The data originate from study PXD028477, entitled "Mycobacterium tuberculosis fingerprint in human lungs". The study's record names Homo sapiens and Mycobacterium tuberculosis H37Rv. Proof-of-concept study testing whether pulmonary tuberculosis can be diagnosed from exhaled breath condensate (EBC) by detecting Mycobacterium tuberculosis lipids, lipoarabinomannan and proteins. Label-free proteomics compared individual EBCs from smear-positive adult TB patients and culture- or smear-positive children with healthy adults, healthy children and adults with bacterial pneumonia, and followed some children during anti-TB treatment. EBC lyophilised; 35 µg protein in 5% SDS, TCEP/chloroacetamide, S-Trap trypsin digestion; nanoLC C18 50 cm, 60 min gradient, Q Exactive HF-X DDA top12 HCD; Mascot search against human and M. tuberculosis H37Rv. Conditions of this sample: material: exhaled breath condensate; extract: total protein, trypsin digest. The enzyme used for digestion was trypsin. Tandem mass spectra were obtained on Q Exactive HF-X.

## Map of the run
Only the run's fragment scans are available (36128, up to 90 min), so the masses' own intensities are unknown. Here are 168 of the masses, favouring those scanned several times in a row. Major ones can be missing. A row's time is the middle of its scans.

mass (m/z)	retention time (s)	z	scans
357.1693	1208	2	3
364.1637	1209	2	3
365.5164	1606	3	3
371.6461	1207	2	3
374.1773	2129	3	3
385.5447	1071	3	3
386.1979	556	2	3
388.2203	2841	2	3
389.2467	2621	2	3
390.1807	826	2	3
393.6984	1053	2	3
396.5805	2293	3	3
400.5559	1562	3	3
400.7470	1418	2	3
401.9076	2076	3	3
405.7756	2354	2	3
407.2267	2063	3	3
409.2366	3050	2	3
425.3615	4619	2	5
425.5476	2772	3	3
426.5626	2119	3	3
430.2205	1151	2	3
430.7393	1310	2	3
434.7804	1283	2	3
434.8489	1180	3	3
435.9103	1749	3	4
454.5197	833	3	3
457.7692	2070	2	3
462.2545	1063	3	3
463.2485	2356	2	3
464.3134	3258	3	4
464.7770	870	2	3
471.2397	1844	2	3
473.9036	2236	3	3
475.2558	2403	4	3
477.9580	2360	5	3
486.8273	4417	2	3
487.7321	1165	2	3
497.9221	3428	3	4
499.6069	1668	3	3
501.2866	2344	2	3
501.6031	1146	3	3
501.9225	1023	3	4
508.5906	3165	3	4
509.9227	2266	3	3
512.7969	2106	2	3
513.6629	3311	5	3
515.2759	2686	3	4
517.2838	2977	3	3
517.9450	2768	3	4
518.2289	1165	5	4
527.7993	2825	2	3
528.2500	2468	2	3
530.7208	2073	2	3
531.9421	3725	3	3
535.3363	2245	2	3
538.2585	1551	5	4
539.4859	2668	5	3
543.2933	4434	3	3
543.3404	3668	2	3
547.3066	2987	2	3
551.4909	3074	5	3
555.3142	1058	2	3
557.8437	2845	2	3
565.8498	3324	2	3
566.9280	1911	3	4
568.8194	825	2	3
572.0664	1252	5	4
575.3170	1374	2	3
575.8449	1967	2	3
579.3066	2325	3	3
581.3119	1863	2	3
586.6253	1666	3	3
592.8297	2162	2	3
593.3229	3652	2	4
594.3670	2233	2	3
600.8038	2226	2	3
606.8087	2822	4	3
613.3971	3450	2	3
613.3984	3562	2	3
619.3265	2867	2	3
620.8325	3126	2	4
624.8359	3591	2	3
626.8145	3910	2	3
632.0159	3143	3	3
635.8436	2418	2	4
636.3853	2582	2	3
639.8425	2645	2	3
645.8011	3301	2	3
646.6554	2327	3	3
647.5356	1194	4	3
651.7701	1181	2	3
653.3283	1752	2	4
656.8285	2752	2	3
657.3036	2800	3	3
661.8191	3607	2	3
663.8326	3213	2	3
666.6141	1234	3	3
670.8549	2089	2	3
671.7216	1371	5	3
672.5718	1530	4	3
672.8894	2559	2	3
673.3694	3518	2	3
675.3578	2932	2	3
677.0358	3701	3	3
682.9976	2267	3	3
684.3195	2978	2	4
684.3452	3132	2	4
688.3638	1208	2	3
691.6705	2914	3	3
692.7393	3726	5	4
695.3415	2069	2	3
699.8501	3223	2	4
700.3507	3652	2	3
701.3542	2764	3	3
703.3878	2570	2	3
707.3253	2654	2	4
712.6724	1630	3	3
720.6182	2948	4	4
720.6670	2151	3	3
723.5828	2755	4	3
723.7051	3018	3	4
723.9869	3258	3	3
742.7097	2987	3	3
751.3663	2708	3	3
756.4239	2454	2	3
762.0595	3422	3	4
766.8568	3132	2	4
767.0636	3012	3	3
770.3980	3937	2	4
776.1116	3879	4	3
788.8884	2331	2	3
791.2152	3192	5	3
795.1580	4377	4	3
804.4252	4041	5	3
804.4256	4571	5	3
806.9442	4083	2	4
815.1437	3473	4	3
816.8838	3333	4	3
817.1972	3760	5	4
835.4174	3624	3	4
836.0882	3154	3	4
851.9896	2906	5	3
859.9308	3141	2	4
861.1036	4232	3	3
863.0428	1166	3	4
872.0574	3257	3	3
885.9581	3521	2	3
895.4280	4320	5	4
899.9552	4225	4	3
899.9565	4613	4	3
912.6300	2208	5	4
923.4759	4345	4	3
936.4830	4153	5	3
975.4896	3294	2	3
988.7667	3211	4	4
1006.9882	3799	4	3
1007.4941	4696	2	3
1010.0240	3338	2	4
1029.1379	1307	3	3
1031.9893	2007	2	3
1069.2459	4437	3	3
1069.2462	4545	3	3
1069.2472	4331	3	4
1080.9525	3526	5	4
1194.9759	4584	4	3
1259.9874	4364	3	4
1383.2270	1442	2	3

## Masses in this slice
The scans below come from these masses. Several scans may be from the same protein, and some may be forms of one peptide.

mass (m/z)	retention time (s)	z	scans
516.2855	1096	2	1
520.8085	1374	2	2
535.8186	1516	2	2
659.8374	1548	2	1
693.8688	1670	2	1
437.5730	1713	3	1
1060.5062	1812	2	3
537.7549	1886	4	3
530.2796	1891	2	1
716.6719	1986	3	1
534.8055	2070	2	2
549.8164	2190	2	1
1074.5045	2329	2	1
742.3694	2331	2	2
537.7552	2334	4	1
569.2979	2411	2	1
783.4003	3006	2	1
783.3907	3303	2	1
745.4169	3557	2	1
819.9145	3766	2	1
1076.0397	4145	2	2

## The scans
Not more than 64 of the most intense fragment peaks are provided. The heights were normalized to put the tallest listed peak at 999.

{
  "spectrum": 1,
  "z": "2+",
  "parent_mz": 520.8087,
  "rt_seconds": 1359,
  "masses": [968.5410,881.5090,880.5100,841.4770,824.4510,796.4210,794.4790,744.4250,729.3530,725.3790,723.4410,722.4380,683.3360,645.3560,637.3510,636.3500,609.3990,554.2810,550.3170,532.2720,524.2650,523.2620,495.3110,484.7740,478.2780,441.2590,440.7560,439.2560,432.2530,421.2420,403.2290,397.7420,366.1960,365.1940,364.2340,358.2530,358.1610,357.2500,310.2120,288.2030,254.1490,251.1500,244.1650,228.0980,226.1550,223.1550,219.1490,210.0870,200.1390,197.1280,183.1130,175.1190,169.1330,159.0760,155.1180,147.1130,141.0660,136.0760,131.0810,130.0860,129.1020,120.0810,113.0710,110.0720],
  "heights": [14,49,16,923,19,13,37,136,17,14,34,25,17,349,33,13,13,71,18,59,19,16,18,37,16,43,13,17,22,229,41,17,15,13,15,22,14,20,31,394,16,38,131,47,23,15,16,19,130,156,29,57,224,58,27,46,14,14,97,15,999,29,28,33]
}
Sequences that fit: {"AKPVLEDLR": "almost certain"}
Marked peaks: 169.1330: internal-PV-28, 175.1190: y1, 183.1130: b2-17, 197.1280: internal-PV, 200.1390: b2, 226.1550: internal-KP, 288.2030: y2, 310.2120: internal-PVL, 358.1610: internal-LED, 403.2290: y3, 421.2420: y7^2, 439.2560: internal-PVLE, 532.2720: y4, 554.2810: internal-PVLED, 645.3560: y5, 744.4250: y6, 824.4510: y7-17, 841.4770: y7

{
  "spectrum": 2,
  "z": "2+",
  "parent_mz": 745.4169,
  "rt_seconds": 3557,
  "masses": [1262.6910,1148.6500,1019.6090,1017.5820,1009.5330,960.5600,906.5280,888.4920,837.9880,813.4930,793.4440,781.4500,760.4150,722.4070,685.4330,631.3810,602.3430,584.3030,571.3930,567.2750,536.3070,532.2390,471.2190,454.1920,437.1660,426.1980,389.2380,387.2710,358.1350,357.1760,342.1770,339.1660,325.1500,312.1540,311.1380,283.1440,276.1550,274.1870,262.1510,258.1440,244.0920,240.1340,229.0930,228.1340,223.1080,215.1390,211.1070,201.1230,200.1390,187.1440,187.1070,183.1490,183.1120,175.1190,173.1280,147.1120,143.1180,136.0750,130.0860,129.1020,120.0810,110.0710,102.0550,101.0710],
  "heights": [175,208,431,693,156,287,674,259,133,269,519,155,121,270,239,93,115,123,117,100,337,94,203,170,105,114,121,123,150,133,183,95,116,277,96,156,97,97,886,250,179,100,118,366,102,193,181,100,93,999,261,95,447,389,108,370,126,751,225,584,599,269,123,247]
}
Sequences that fit: {"LNNELLAK[+58.0055]FLEK": "more likely than not"}
Marked peaks: 102.0550: imm. E, 120.0810: imm. F, 129.1020: y1-18, 130.0860: y1-17, 147.1120: y1, 200.1390: a2, 211.1070: b2-17, 228.1340: b2, 258.1440: y2-18, 276.1550: y2, 325.1500: b3-17, 339.1660: internal-NEL-18, 342.1770: b3, 357.1760: internal-NEL, 358.1350: internal-NNE, 389.2380: y3, 454.1920: b4-17, 471.2190: b4, 536.3070: y4, 567.2750: b5-17, 584.3030: b5, 722.4070: y5, 793.4440: y6, 906.5280: y7, 1019.6090: y8, 1148.6500: y9, 1262.6910: y10

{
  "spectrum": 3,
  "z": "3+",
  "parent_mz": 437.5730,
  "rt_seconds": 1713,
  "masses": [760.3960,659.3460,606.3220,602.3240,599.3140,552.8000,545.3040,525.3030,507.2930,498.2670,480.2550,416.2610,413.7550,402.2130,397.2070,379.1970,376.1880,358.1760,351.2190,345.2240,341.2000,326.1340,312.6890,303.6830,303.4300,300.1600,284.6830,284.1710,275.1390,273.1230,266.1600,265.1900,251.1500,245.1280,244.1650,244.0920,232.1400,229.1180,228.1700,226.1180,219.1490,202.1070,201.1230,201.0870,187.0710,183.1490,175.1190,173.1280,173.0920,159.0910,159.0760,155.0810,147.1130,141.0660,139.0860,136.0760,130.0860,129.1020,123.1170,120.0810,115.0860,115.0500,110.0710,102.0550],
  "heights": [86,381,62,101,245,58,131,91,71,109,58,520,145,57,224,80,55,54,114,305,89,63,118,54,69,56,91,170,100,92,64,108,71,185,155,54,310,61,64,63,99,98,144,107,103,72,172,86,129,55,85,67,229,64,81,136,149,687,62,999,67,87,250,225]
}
Sequences that fit: {"VKVD[-18.0106]EVGGEALGR": "about even", "VKVDE[-18.0106]VGGEALGR": "less likely"}
Marked peaks for the first candidate: 102.0550: imm. E, 175.1190: y1, 228.1700: b2, 232.1400: y2, 244.0920: internal-GGE, 326.1340: internal-VD[-18.0106]E, 345.2240: y3, 416.2610: y4, 545.3040: y5, 602.3240: y6, 606.3220: y12^2, 659.3460: y7

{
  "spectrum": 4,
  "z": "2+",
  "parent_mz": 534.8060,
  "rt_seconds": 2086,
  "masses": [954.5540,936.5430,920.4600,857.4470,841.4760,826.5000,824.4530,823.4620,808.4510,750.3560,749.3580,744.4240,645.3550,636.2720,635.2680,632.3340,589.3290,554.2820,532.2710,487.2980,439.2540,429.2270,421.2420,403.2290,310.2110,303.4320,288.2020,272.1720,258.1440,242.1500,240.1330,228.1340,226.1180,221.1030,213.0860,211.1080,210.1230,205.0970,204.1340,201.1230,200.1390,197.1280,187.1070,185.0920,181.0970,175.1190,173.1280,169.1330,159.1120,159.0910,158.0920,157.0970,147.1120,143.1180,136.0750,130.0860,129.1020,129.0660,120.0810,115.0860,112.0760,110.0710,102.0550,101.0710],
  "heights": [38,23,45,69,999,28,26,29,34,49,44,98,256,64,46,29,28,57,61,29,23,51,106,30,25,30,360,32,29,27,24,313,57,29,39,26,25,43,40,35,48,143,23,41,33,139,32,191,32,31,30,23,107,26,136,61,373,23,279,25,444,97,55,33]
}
Against scan 1, this peptide measures about 27.99 Da heavier. The peaks in common include scan 1's y1, y2, y3, y4, y5, y6, y7 and y7^2. Shifted by that mass: scan 1's b2 to 228.1340.
Sequences that fit: {"[+27.9949]-AKPVLEDLR": "about even", "AK[+27.9949]PVLEDLR": "less likely"}
Marked peaks for the first candidate: 102.0550: imm. E, 158.0920: y1-17, 169.1330: internal-PV-28, 175.1190: y1, 197.1280: internal-PV, 200.1390: a2, 210.1230: b2-18, 211.1080: b2-17, 228.1340: b2, 288.2020: y2, 310.2110: internal-PVL, 403.2290: y3, 421.2420: y7^2, 439.2540: internal-PVLE, 532.2710: y4, 554.2820: internal-PVLED, 645.3550: y5, 744.4240: y6, 823.4620: y7-18, 824.4530: y7-17, 841.4760: y7

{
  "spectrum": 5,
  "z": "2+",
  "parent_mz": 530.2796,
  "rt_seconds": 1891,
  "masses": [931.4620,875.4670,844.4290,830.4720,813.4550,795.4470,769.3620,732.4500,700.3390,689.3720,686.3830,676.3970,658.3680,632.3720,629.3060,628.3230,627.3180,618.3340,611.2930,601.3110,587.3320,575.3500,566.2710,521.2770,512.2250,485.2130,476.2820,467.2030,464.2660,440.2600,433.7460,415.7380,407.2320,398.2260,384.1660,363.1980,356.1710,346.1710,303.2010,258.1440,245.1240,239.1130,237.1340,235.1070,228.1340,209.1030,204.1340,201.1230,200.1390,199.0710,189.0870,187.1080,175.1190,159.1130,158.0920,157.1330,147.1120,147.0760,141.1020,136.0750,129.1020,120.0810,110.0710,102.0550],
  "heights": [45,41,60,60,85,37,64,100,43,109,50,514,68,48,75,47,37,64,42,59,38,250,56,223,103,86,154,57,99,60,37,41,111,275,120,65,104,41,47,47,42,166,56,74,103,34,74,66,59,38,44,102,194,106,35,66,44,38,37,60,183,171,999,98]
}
Sequences that fit: {"[+27.9949]-FAHTVITSR": "highly likely"}
Marked peaks: 110.0710: imm. H, 120.0810: imm. F, 158.0920: y1-17, 175.1190: y1, 189.0870: internal-TS, 201.1230: internal-TV, 209.1030: internal-AH, 239.1130: internal-HT, 245.1240: y2-17, 346.1710: y3-17, 356.1710: a3, 363.1980: y3, 384.1660: b3, 398.2260: y7-18^2, 407.2320: y7^2, 433.7460: y8-18^2, 467.2030: b4-18, 476.2820: y4, 485.2130: b4, 521.2770: p-18^2, 566.2710: b5-18, 575.3500: y5, 676.3970: y6, 795.4470: y7-18, 813.4550: y7

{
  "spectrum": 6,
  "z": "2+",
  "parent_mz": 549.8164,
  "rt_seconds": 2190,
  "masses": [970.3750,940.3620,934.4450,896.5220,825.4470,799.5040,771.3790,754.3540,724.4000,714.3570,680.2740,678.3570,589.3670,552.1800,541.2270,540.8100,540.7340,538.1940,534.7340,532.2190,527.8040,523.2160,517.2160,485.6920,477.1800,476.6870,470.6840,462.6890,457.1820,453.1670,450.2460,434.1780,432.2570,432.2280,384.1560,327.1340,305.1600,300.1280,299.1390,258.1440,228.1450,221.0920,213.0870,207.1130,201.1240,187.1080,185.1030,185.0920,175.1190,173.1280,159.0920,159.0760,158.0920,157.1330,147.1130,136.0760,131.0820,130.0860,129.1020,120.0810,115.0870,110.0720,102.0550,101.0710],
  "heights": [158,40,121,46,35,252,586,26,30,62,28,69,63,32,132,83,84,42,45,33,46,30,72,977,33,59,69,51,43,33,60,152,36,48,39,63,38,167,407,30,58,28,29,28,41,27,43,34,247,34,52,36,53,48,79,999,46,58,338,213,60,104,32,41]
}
Sequences that fit: {"[+27.9949]-RDPLTITVR": "less likely"}
Marked peaks: 158.0920: y1-17, 175.1190: y1, 185.1030: b1, 300.1280: b2, 540.8100: p-18^2, 589.3670: y5, 724.4000: b6, 799.5040: y7, 825.4470: b7, 896.5220: y8-18

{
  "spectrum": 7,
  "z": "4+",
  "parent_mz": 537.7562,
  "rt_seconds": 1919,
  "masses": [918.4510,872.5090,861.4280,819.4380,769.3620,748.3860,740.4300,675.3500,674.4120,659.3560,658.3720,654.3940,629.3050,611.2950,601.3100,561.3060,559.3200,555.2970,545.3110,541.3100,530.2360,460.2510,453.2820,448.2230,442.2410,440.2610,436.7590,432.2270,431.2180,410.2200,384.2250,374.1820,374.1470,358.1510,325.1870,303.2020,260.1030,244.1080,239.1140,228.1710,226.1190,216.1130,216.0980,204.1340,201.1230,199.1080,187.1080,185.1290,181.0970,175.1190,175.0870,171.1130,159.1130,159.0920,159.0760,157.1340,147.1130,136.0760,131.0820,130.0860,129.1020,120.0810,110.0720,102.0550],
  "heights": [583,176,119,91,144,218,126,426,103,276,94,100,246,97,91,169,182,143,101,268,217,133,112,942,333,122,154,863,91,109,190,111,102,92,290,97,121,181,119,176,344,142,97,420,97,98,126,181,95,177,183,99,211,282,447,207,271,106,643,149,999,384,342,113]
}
Sequences that fit: {"HTFSGVASVESSS[+27.9949]GEAFHVGK": "less likely", "HTFSGVASVESS[+27.9949]SGEAFHVGK": "less likely", "HTFSGVASVES[+27.9949]SSGEAFHVGK": "less likely"}
Marked peaks for the first candidate: 102.0550: imm. E, 110.0720: imm. H, 120.0810: imm. F, 129.1020: y1-18, 130.0860: y1-17, 147.1130: y1, 187.1080: y2-17, 204.1340: y2, 239.1140: b2, 303.2020: y3, 440.2610: y4, 530.2360: b5, 601.3100: a6, 611.2950: b6-18, 629.3050: b6, 658.3720: y6, 769.3620: b8-18

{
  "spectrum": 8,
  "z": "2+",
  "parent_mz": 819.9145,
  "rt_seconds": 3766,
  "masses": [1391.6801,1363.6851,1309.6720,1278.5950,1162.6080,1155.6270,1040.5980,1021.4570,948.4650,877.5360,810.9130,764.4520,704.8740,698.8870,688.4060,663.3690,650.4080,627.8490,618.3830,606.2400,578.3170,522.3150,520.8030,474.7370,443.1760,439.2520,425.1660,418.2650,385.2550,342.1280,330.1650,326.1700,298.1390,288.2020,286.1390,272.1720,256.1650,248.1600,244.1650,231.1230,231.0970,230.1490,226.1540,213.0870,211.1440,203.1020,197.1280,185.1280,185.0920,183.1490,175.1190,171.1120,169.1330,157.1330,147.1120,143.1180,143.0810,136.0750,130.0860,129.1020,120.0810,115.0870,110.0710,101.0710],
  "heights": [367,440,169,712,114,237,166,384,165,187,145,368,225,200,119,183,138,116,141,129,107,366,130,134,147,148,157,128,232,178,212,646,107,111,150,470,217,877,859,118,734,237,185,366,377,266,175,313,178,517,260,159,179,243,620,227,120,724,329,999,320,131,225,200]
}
Sequences that fit: {"TEVFSDRADLSGITK": "highly likely"}
Marked peaks: 120.0810: imm. F, 129.1020: y1-18, 130.0860: y1-17, 147.1120: y1, 203.1020: a2, 213.0870: b2-18, 230.1490: y2-18, 231.0970: b2, 248.1600: y2, 330.1650: b3, 418.2650: y4, 618.3830: y6, 704.8740: y13^2, 810.9130: p-18^2, 1021.4570: b9, 1162.6080: y11, 1278.5950: b12, 1309.6720: y12, 1363.6851: a13, 1391.6801: b13

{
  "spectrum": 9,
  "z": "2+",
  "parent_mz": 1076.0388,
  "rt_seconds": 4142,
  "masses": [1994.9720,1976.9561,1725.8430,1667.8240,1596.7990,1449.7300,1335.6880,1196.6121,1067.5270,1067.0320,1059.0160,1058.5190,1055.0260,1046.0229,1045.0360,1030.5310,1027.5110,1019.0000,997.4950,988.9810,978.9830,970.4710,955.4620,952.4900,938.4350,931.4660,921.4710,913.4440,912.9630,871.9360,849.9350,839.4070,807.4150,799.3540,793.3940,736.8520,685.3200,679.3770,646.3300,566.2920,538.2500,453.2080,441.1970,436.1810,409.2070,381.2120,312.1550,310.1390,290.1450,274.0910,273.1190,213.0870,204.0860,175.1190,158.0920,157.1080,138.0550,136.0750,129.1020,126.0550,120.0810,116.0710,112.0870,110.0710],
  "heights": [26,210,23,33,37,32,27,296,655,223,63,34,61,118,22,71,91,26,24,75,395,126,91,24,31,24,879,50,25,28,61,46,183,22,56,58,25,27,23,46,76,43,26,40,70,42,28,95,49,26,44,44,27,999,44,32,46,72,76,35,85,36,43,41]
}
Sequences that fit: {"PPDVEFNRPFLC[+57.0215]ILYDR": "almost certain"}
Marked peaks: 112.0870: imm. R-17, 120.0810: imm. F, 136.0750: imm. Y, 157.1080: y1-18, 158.0920: y1-17, 175.1190: y1, 213.0870: internal-PD, 273.1190: y2-17, 290.1450: y2, 310.1390: b3, 312.1550: internal-PDV, 381.2120: a4, 409.2070: b4, 436.1810: y3-17, 441.1970: internal-PDVE, 453.2080: y3, 538.2500: b5, 566.2920: y4, 679.3770: y5, 685.3200: b6, 736.8520: b12^2, 793.3940: b13^2, 799.3540: b7, 807.4150: y12^2, 839.4070: y6, 849.9350: b14^2, 871.9360: y13^2, 912.9630: y14-17^2, 921.4710: y14^2, 931.4660: b15^2, 938.4350: b8-17, 952.4900: y7, 955.4620: b8, 970.4710: y15-17^2, 978.9830: y15^2, 988.9810: b16^2, 1019.0000: y16-17^2, 1027.5110: y16^2, 1067.0320: p-18^2, 1067.5270: p-17^2, 1196.6121: y9, 1335.6880: y10-17, 1449.7300: y11-17, 1596.7990: y12-17, 1725.8430: y13-17, 1976.9561: b16

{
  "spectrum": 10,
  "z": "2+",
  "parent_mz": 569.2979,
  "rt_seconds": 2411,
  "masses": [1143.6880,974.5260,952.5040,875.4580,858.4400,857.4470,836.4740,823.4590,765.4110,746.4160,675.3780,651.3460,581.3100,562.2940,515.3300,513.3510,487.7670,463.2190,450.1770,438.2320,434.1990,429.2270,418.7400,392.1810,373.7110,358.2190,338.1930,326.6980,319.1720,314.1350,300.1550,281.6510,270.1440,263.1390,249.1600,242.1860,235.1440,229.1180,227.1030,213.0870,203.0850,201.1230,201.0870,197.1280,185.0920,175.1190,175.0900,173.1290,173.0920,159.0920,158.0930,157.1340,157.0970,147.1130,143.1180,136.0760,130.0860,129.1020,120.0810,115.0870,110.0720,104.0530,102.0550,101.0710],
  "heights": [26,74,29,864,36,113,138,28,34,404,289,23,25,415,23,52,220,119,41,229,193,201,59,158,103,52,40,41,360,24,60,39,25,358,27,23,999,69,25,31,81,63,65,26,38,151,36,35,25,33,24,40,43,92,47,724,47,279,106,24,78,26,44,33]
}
Sequences that fit: {"YVEAIKDSGR": "almost certain"}
Marked peaks: 102.0550: imm. E, 136.0760: imm. Y, 158.0930: y1-17, 173.0920: internal-EA-28, 175.1190: y1, 201.0870: internal-EA, 201.1230: internal-VE-28, 229.1180: internal-VE, 235.1440: a2, 242.1860: internal-IK, 263.1390: b2, 281.6510: y5^2, 300.1550: internal-VEA, 319.1720: y3, 338.1930: y6^2, 373.7110: y7^2, 392.1810: b3, 429.2270: y8-18^2, 434.1990: y4, 438.2320: y8^2, 463.2190: b4, 487.7670: y9^2, 562.2940: y5, 675.3780: y6, 746.4160: y7, 857.4470: y8-18, 875.4580: y8, 974.5260: y9

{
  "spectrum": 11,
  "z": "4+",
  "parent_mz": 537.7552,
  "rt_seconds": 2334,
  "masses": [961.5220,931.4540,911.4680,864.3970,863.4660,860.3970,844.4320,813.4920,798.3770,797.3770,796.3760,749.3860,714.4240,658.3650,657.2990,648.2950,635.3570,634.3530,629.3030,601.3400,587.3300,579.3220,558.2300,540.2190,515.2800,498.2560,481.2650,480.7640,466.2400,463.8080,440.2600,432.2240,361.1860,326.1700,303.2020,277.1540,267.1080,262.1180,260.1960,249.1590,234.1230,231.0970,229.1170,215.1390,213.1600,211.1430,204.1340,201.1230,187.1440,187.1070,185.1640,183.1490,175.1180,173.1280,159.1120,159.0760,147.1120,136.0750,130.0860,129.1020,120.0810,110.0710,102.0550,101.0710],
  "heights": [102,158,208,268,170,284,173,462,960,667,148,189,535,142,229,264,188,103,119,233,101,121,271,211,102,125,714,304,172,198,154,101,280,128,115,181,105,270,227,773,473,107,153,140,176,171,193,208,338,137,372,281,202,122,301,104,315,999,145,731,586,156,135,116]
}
Sequences that fit: {"[+27.9949]-HTFSGVASVESSSGEAFHVGK": "highly likely"}
Marked peaks: 102.0550: imm. E, 110.0710: imm. H, 120.0810: imm. F, 129.1020: y1-18, 130.0860: y1-17, 147.1120: y1, 187.1070: y2-17, 204.1340: y2, 267.1080: b2, 303.2020: y3, 440.2600: y4, 466.2400: y9^2, 540.2190: b5-18, 558.2300: b5, 587.3300: y5, 629.3030: a6, 657.2990: b6, 658.3650: y6, 844.4320: y8, 931.4540: y9

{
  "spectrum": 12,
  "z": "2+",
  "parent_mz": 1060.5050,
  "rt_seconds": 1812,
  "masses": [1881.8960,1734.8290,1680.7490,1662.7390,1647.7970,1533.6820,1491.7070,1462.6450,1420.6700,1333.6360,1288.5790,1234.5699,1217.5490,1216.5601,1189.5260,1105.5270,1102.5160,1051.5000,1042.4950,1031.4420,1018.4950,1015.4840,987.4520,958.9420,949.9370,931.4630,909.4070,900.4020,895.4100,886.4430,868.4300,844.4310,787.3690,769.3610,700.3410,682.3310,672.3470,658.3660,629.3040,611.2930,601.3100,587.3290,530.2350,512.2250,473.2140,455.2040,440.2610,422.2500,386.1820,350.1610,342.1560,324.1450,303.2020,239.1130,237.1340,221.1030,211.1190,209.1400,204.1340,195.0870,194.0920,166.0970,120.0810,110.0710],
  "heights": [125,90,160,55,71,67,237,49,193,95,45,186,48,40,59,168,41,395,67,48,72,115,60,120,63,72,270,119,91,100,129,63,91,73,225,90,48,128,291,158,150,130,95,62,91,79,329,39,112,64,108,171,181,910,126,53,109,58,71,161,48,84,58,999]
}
Compared with scan 11, the neutral mass is about 28.00 Da lighter. Shared peaks include scan 11's y2, y3, y4, y5, y6, y8 and y9. Moved by the same mass: scan 11's b2 to 239.1130, b5 to 530.2350, b6 to 629.3040.
Sequences that fit: {"HTFSGVASVESSSGEAFHVGK": "almost certain"}
Marked peaks: 110.0710: imm. H, 120.0810: imm. F, 204.1340: y2, 209.1400: internal-HV-28, 211.1190: a2, 221.1030: b2-18, 237.1340: internal-HV, 239.1130: b2, 303.2020: y3, 386.1820: b3, 422.2500: y4-18, 440.2610: y4, 455.2040: b4-18, 473.2140: b4, 512.2250: b5-18, 530.2350: b5, 587.3290: y5, 601.3100: a6, 611.2930: b6-18, 629.3040: b6, 658.3660: y6, 672.3470: a7, 682.3310: b7-18, 700.3410: b7, 769.3610: b8-18, 787.3690: b8, 844.4310: y8, 868.4300: b9-18, 886.4430: b9, 900.4020: b18-18^2, 909.4070: b18^2, 931.4630: y9, 949.9370: b19-18^2, 958.9420: b19^2, 987.4520: b20^2, 1015.4840: b10, 1018.4950: y10, 1051.5000: p-18^2, 1102.5160: b11, 1105.5270: y11, 1216.5601: y12-18, 1217.5490: y12-17, 1234.5699: y12, 1333.6360: y13, 1420.6700: y14, 1462.6450: b15, 1491.7070: y15, 1533.6820: b16, 1647.7970: y17, 1662.7390: b17-18, 1680.7490: b17, 1734.8290: y18, 1881.8960: y19

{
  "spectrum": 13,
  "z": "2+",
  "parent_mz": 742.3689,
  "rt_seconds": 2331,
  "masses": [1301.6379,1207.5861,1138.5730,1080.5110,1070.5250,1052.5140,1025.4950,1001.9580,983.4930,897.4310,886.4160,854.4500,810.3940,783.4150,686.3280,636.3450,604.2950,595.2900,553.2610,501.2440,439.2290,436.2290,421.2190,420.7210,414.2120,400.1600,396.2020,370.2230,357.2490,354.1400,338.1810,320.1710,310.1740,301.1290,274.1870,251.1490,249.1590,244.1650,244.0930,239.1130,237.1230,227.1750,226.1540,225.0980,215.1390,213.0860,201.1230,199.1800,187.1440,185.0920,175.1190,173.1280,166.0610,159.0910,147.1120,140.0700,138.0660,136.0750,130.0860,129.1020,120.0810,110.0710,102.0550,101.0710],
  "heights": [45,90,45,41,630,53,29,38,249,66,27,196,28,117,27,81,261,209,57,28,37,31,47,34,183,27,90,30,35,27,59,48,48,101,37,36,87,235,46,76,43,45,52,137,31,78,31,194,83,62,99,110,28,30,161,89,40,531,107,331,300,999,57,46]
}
Sequences that fit: {"LYHSEAFSINFR": "almost certain"}
Marked peaks: 102.0550: imm. E, 110.0710: imm. H, 120.0810: imm. F, 136.0750: imm. Y, 173.1280: internal-SI-28, 175.1190: y1, 201.1230: internal-SI, 225.0980: internal-HS, 249.1590: a2, 301.1290: internal-YH, 354.1400: internal-HSE, 396.2020: b3-18, 414.2120: b3, 436.2290: y3, 501.2440: b4, 595.2900: y10-18^2, 604.2950: y10^2, 636.3450: y5, 783.4150: y6, 854.4500: y7, 983.4930: y8, 1052.5140: y9-18, 1070.5250: y9, 1207.5861: y10

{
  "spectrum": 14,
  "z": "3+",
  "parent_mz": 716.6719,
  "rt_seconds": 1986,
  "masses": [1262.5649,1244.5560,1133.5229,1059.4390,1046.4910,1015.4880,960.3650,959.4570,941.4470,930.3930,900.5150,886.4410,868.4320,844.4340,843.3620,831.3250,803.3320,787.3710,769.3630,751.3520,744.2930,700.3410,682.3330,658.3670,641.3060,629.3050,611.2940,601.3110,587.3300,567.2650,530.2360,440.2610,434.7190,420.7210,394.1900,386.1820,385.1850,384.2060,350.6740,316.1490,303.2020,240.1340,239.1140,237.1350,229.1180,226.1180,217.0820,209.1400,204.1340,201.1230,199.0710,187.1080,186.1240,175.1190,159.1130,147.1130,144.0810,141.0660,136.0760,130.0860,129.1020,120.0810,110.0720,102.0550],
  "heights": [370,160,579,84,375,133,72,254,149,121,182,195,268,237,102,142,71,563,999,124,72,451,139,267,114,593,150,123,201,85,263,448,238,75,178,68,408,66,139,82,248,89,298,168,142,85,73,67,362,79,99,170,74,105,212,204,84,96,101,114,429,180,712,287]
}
The same neutral mass as scan 11, in a different charge state, but 6 min earlier. A modification may sit on another residue here, which would move the fragments between the two sites. The peaks in common include scan 11's y1, y2, y3, y4, y5, y6 and y8.
Sequences that fit: {"HTFSGVASVESSS[+27.9949]GEAFHVGK": "highly likely"}
Marked peaks: 102.0550: imm. E, 110.0720: imm. H, 120.0810: imm. F, 129.1020: y1-18, 130.0860: y1-17, 147.1130: y1, 186.1240: y2-18, 187.1080: y2-17, 199.0710: internal-ES-18, 201.1230: internal-VE-28, 204.1340: y2, 209.1400: internal-HV-28, 217.0820: internal-ES, 229.1180: internal-VE, 237.1350: internal-HV, 239.1140: b2, 303.2020: y3, 316.1490: internal-SVE, 350.6740: b7^2, 384.2060: internal-FHV, 385.1850: b8-18^2, 386.1820: b3, 394.1900: b8^2, 434.7190: b9-18^2, 440.2610: y4, 530.2360: b5, 567.2650: y11^2, 587.3300: y5, 601.3110: a6, 611.2940: b6-18, 629.3050: b6, 658.3670: y6, 682.3330: b7-18, 700.3410: b7, 751.3520: y15-18^2, 769.3630: b8-18, 787.3710: b8, 844.4340: y8, 868.4320: b9-18, 886.4410: b9, 941.4470: y9-18, 959.4570: y9, 1015.4880: b10, 1046.4910: y10, 1133.5229: y11, 1244.5560: y12-18, 1262.5649: y12

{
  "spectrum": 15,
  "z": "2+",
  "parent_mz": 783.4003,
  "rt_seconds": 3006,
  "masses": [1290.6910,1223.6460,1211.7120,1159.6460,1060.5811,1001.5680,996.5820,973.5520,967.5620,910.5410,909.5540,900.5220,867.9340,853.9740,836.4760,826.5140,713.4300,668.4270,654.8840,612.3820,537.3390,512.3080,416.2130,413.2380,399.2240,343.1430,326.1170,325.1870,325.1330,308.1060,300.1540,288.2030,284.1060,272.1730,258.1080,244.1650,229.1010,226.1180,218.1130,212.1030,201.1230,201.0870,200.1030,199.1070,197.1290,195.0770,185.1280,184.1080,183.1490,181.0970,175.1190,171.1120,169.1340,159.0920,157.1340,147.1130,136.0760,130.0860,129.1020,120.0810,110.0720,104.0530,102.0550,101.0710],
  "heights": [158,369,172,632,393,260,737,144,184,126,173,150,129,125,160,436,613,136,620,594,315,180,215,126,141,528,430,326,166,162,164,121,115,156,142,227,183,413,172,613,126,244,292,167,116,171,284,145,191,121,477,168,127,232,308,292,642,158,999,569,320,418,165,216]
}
Sequences that fit: {"NPMYSM[+15.9949]ITPNILR": "highly likely"}
Marked peaks: 104.0530: imm. M, 136.0760: imm. Y, 175.1190: y1, 184.1080: a2, 195.0770: b2-17, 212.1030: b2, 288.2030: y2, 325.1330: b3-18, 325.1870: internal-PNI, 326.1170: b3-17, 343.1430: b3, 612.3820: y5, 713.4300: y6, 826.5140: y7, 909.5540: y8-64, 973.5520: y8, 996.5820: y9-64, 1060.5811: y9, 1159.6460: y10-64, 1223.6460: y10, 1290.6910: y11-64

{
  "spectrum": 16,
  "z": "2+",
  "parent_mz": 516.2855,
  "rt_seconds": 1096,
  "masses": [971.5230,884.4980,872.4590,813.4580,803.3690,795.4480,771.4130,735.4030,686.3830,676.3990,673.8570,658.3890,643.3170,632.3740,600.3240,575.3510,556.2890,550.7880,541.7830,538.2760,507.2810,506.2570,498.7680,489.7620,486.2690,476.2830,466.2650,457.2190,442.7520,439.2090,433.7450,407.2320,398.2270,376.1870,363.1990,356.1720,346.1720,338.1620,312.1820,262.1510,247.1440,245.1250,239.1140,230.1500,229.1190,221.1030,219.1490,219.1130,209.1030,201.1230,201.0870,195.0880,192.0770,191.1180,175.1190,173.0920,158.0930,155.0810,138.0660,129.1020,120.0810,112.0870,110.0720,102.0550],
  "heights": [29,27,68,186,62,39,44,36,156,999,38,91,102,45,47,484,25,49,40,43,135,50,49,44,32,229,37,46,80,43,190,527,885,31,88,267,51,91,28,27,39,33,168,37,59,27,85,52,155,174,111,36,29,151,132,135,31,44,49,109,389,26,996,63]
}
Against scan 5, the neutral mass is about 27.99 Da lighter. The peaks in common include that scan's y1, y3, y4, y5, y6, y7 and y7^2. Shifted by that mass: that scan's b3 to 356.1720, b4 to 457.2190.
Sequences that fit: {"FAHTVITSR": "almost certain"}
Marked peaks: 110.0720: imm. H, 112.0870: imm. R-17, 120.0810: imm. F, 158.0930: y1-17, 175.1190: y1, 191.1180: a2, 201.1230: internal-TV, 209.1030: internal-AH, 219.1130: b2, 221.1030: internal-HT-18, 239.1140: internal-HT, 245.1250: y2-17, 262.1510: y2, 338.1620: b3-18, 346.1720: y3-17, 356.1720: b3, 363.1990: y3, 398.2270: y7-18^2, 407.2320: y7^2, 433.7450: y8-18^2, 439.2090: b4-18, 442.7520: y8^2, 457.2190: b4, 476.2830: y4, 507.2810: p-18^2, 538.2760: b5-18, 556.2890: b5, 575.3510: y5, 658.3890: y6-18, 676.3990: y6, 795.4480: y7-18, 813.4580: y7, 884.4980: y8

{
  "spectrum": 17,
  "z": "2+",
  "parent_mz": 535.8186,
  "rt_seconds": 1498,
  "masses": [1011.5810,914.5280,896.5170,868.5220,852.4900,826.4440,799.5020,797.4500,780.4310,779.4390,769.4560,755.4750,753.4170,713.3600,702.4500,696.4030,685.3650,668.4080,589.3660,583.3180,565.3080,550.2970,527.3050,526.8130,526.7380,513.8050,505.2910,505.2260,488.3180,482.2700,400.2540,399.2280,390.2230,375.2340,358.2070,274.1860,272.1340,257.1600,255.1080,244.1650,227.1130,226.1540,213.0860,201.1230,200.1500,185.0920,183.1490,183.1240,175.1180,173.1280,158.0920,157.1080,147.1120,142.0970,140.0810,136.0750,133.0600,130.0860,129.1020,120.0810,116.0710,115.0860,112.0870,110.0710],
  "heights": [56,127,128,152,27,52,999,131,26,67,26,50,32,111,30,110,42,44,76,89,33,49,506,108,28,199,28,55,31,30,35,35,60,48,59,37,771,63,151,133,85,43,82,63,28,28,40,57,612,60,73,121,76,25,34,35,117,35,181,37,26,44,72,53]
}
Sequences that fit: {"RDPLTITVR": "almost certain"}
Marked peaks: 112.0870: imm. R-17, 157.1080: y1-18, 158.0920: y1-17, 173.1280: internal-TV-28, 175.1180: y1, 185.0920: internal-DP-28, 201.1230: internal-TV, 213.0860: internal-DP, 255.1080: b2-17, 257.1600: y2-17, 272.1340: b2, 274.1860: y2, 358.2070: y3-17, 375.2340: y3, 390.2230: b7-18^2, 399.2280: b7^2, 400.2540: y7^2, 482.2700: b4, 488.3180: y4, 526.8130: p-18^2, 527.3050: p-17^2, 565.3080: b5-18, 583.3180: b5, 589.3660: y5, 668.4080: a6, 696.4030: b6, 702.4500: y6, 769.4560: a7, 779.4390: b7-18, 797.4500: b7, 799.5020: y7, 868.5220: a8, 896.5170: b8, 914.5280: y8

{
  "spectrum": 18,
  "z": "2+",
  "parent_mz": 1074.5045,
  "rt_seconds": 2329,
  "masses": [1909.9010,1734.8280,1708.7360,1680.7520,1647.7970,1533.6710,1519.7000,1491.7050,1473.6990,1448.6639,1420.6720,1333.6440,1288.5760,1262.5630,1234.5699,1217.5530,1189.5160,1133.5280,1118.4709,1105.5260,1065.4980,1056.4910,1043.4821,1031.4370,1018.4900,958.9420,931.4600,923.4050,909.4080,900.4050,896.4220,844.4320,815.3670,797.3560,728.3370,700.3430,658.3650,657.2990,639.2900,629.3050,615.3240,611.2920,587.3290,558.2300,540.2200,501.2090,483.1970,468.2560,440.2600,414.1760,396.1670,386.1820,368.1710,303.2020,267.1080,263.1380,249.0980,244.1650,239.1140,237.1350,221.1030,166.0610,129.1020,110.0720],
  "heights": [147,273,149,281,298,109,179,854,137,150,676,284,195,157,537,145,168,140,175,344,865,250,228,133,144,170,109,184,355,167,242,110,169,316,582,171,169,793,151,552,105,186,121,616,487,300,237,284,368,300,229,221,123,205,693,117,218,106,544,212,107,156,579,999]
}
The same neutral mass as scan 14, at another charge, but 6 min later. A modification may sit on another residue here, which would move the fragments between the two sites. The peaks in common include scan 14's y3, y4, y5, y6 and y8.
Sequences that fit: {"[+27.9949]-HTFSGVASVESSSGEAFHVGK": "highly likely"}
Marked peaks: 110.0720: imm. H, 129.1020: y1-18, 166.0610: b1, 237.1350: internal-HV, 239.1140: a2, 249.0980: b2-18, 267.1080: b2, 303.2020: y3, 386.1820: a3, 396.1670: b3-18, 414.1760: b3, 440.2600: y4, 483.1970: b4-18, 501.2090: b4, 540.2200: b5-18, 558.2300: b5, 587.3290: y5, 629.3050: a6, 639.2900: b6-18, 657.2990: b6, 658.3650: y6, 700.3430: a7, 728.3370: b7, 797.3560: b8-18, 815.3670: b8, 844.4320: y8, 896.4220: b9-18, 923.4050: b18^2, 931.4600: y9, 1018.4900: y10, 1043.4821: b10, 1065.4980: p-18^2, 1105.5260: y11, 1217.5530: b12, 1234.5699: y12, 1333.6440: y13, 1420.6720: y14, 1473.6990: y15-18, 1491.7050: y15, 1647.7970: y17, 1680.7520: a17, 1708.7360: b17, 1734.8280: y18

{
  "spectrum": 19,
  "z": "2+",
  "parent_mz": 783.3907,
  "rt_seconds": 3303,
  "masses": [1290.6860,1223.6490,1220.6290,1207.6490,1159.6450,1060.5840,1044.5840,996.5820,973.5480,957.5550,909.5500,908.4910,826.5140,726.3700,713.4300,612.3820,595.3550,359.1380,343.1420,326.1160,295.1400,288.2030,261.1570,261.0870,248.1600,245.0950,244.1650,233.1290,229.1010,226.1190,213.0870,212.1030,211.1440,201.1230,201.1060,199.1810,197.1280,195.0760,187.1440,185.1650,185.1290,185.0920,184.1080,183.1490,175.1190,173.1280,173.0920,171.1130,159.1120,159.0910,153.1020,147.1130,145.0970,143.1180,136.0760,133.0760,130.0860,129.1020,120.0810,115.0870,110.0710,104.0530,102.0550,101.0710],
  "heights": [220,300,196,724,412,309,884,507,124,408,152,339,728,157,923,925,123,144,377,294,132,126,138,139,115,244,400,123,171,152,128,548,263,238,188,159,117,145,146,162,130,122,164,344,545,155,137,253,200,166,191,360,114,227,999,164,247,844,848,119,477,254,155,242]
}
The same precursor as scan 15, but 5 min later. A modification may sit on another residue here, which would move the fragments between the two sites. The peaks in common include scan 15's b2, y1, y2, y5, y6 and y7.
Sequences that fit: {"NPM[+15.9949]YSMITPNILR": "highly likely", "NPMYSM[+15.9949]ITPNILR": "less likely"}
Marked peaks for the first candidate: 104.0530: imm. M, 136.0760: imm. Y, 175.1190: y1, 184.1080: a2, 195.0760: b2-17, 212.1030: b2, 288.2030: y2, 295.1400: b3-64, 359.1380: b3, 595.3550: y5-17, 612.3820: y5, 713.4300: y6, 726.3700: y12^2, 826.5140: y7, 957.5550: y8, 1044.5840: y9, 1207.6490: y10, 1290.6860: y11-64

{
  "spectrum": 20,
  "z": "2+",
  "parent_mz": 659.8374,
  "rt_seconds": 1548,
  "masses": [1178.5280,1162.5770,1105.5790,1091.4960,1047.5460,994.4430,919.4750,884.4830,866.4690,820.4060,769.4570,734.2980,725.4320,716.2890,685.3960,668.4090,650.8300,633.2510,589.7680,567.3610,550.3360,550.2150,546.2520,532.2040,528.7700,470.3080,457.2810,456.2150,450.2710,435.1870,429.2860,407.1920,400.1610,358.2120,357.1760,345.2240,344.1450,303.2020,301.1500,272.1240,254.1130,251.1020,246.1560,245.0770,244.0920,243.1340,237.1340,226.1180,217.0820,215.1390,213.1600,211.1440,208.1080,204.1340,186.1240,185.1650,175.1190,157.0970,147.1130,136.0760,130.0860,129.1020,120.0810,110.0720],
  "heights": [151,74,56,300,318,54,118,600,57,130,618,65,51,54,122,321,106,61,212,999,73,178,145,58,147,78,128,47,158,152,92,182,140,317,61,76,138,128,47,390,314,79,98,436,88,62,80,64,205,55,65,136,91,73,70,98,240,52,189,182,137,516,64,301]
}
Sequences that fit: {"K[+27.9949]DYDTTPPVVR": "about even", "[+27.9949]-KDYDTTPPVVR": "about even"}
Marked peaks for the first candidate: 129.1020: a1, 136.0760: imm. Y, 175.1190: y1, 217.0820: internal-DT, 254.1130: b2-18, 272.1240: b2, 407.1920: a3, 435.1870: b3, 470.3080: y4, 532.2040: b4-18, 550.2150: b4, 550.3360: y5-17, 567.3610: y5, 633.2510: b5-18, 650.8300: p-18^2, 668.4090: y6, 734.2980: b6-18, 769.4570: y7, 866.4690: y8-18, 884.4830: y8, 1047.5460: y9, 1162.5770: y10

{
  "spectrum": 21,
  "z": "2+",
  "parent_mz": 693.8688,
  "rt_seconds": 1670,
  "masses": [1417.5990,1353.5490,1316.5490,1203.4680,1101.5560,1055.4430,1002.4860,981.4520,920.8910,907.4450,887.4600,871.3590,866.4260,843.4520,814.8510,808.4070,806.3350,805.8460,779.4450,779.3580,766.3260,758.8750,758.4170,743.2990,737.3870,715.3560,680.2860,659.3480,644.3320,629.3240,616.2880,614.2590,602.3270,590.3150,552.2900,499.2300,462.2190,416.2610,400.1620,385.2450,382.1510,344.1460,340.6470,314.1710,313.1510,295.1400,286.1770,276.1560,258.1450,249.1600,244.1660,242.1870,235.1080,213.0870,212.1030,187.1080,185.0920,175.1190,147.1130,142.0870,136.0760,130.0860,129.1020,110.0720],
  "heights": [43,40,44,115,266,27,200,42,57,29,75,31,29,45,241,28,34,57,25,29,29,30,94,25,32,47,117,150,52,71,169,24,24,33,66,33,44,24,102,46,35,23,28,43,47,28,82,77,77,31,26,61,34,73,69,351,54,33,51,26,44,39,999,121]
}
Sequences that fit: {"VK[+58.0055]VDEVGGEALGR": "more likely than not"}
Marked peaks: 175.1190: y1, 286.1770: b2, 314.1710: internal-EAL, 344.1460: internal-VDE, 385.2450: b3, 416.2610: y4, 602.3270: y6, 644.3320: y12^2, 659.3480: y7, 758.4170: y8, 887.4600: y9, 1002.4860: y10, 1101.5560: y11

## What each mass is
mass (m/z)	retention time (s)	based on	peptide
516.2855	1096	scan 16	FAHTVITSR
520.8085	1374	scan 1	AKPVLEDLR
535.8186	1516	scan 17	RDPLTITVR
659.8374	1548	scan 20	K[+27.9949]DYDTTPPVVR (site uncertain)
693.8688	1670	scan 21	VK[+58.0055]VDEVGGEALGR (uncertain)
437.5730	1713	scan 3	VKVD[-18.0106]EVGGEALGR (site uncertain)
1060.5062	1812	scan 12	HTFSGVASVESSSGEAFHVGK
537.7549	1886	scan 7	HTFSGVASVESSS[+27.9949]GEAFHVGK (only a guess)
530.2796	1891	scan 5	[+27.9949]-FAHTVITSR
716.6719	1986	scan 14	HTFSGVASVESSS[+27.9949]GEAFHVGK
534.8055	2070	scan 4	[+27.9949]-AKPVLEDLR (site uncertain)
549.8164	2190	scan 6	[+27.9949]-RDPLTITVR (only a guess)
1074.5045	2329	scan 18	[+27.9949]-HTFSGVASVESSSGEAFHVGK
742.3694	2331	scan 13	LYHSEAFSINFR
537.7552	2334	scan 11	[+27.9949]-HTFSGVASVESSSGEAFHVGK
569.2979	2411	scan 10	YVEAIKDSGR
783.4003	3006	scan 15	NPMYSM[+15.9949]ITPNILR
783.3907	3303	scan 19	NPM[+15.9949]YSMITPNILR (site uncertain)
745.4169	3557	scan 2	LNNELLAK[+58.0055]FLEK (uncertain)
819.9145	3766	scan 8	TEVFSDRADLSGITK
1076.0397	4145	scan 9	PPDVEFNRPFLC[+57.0215]ILYDR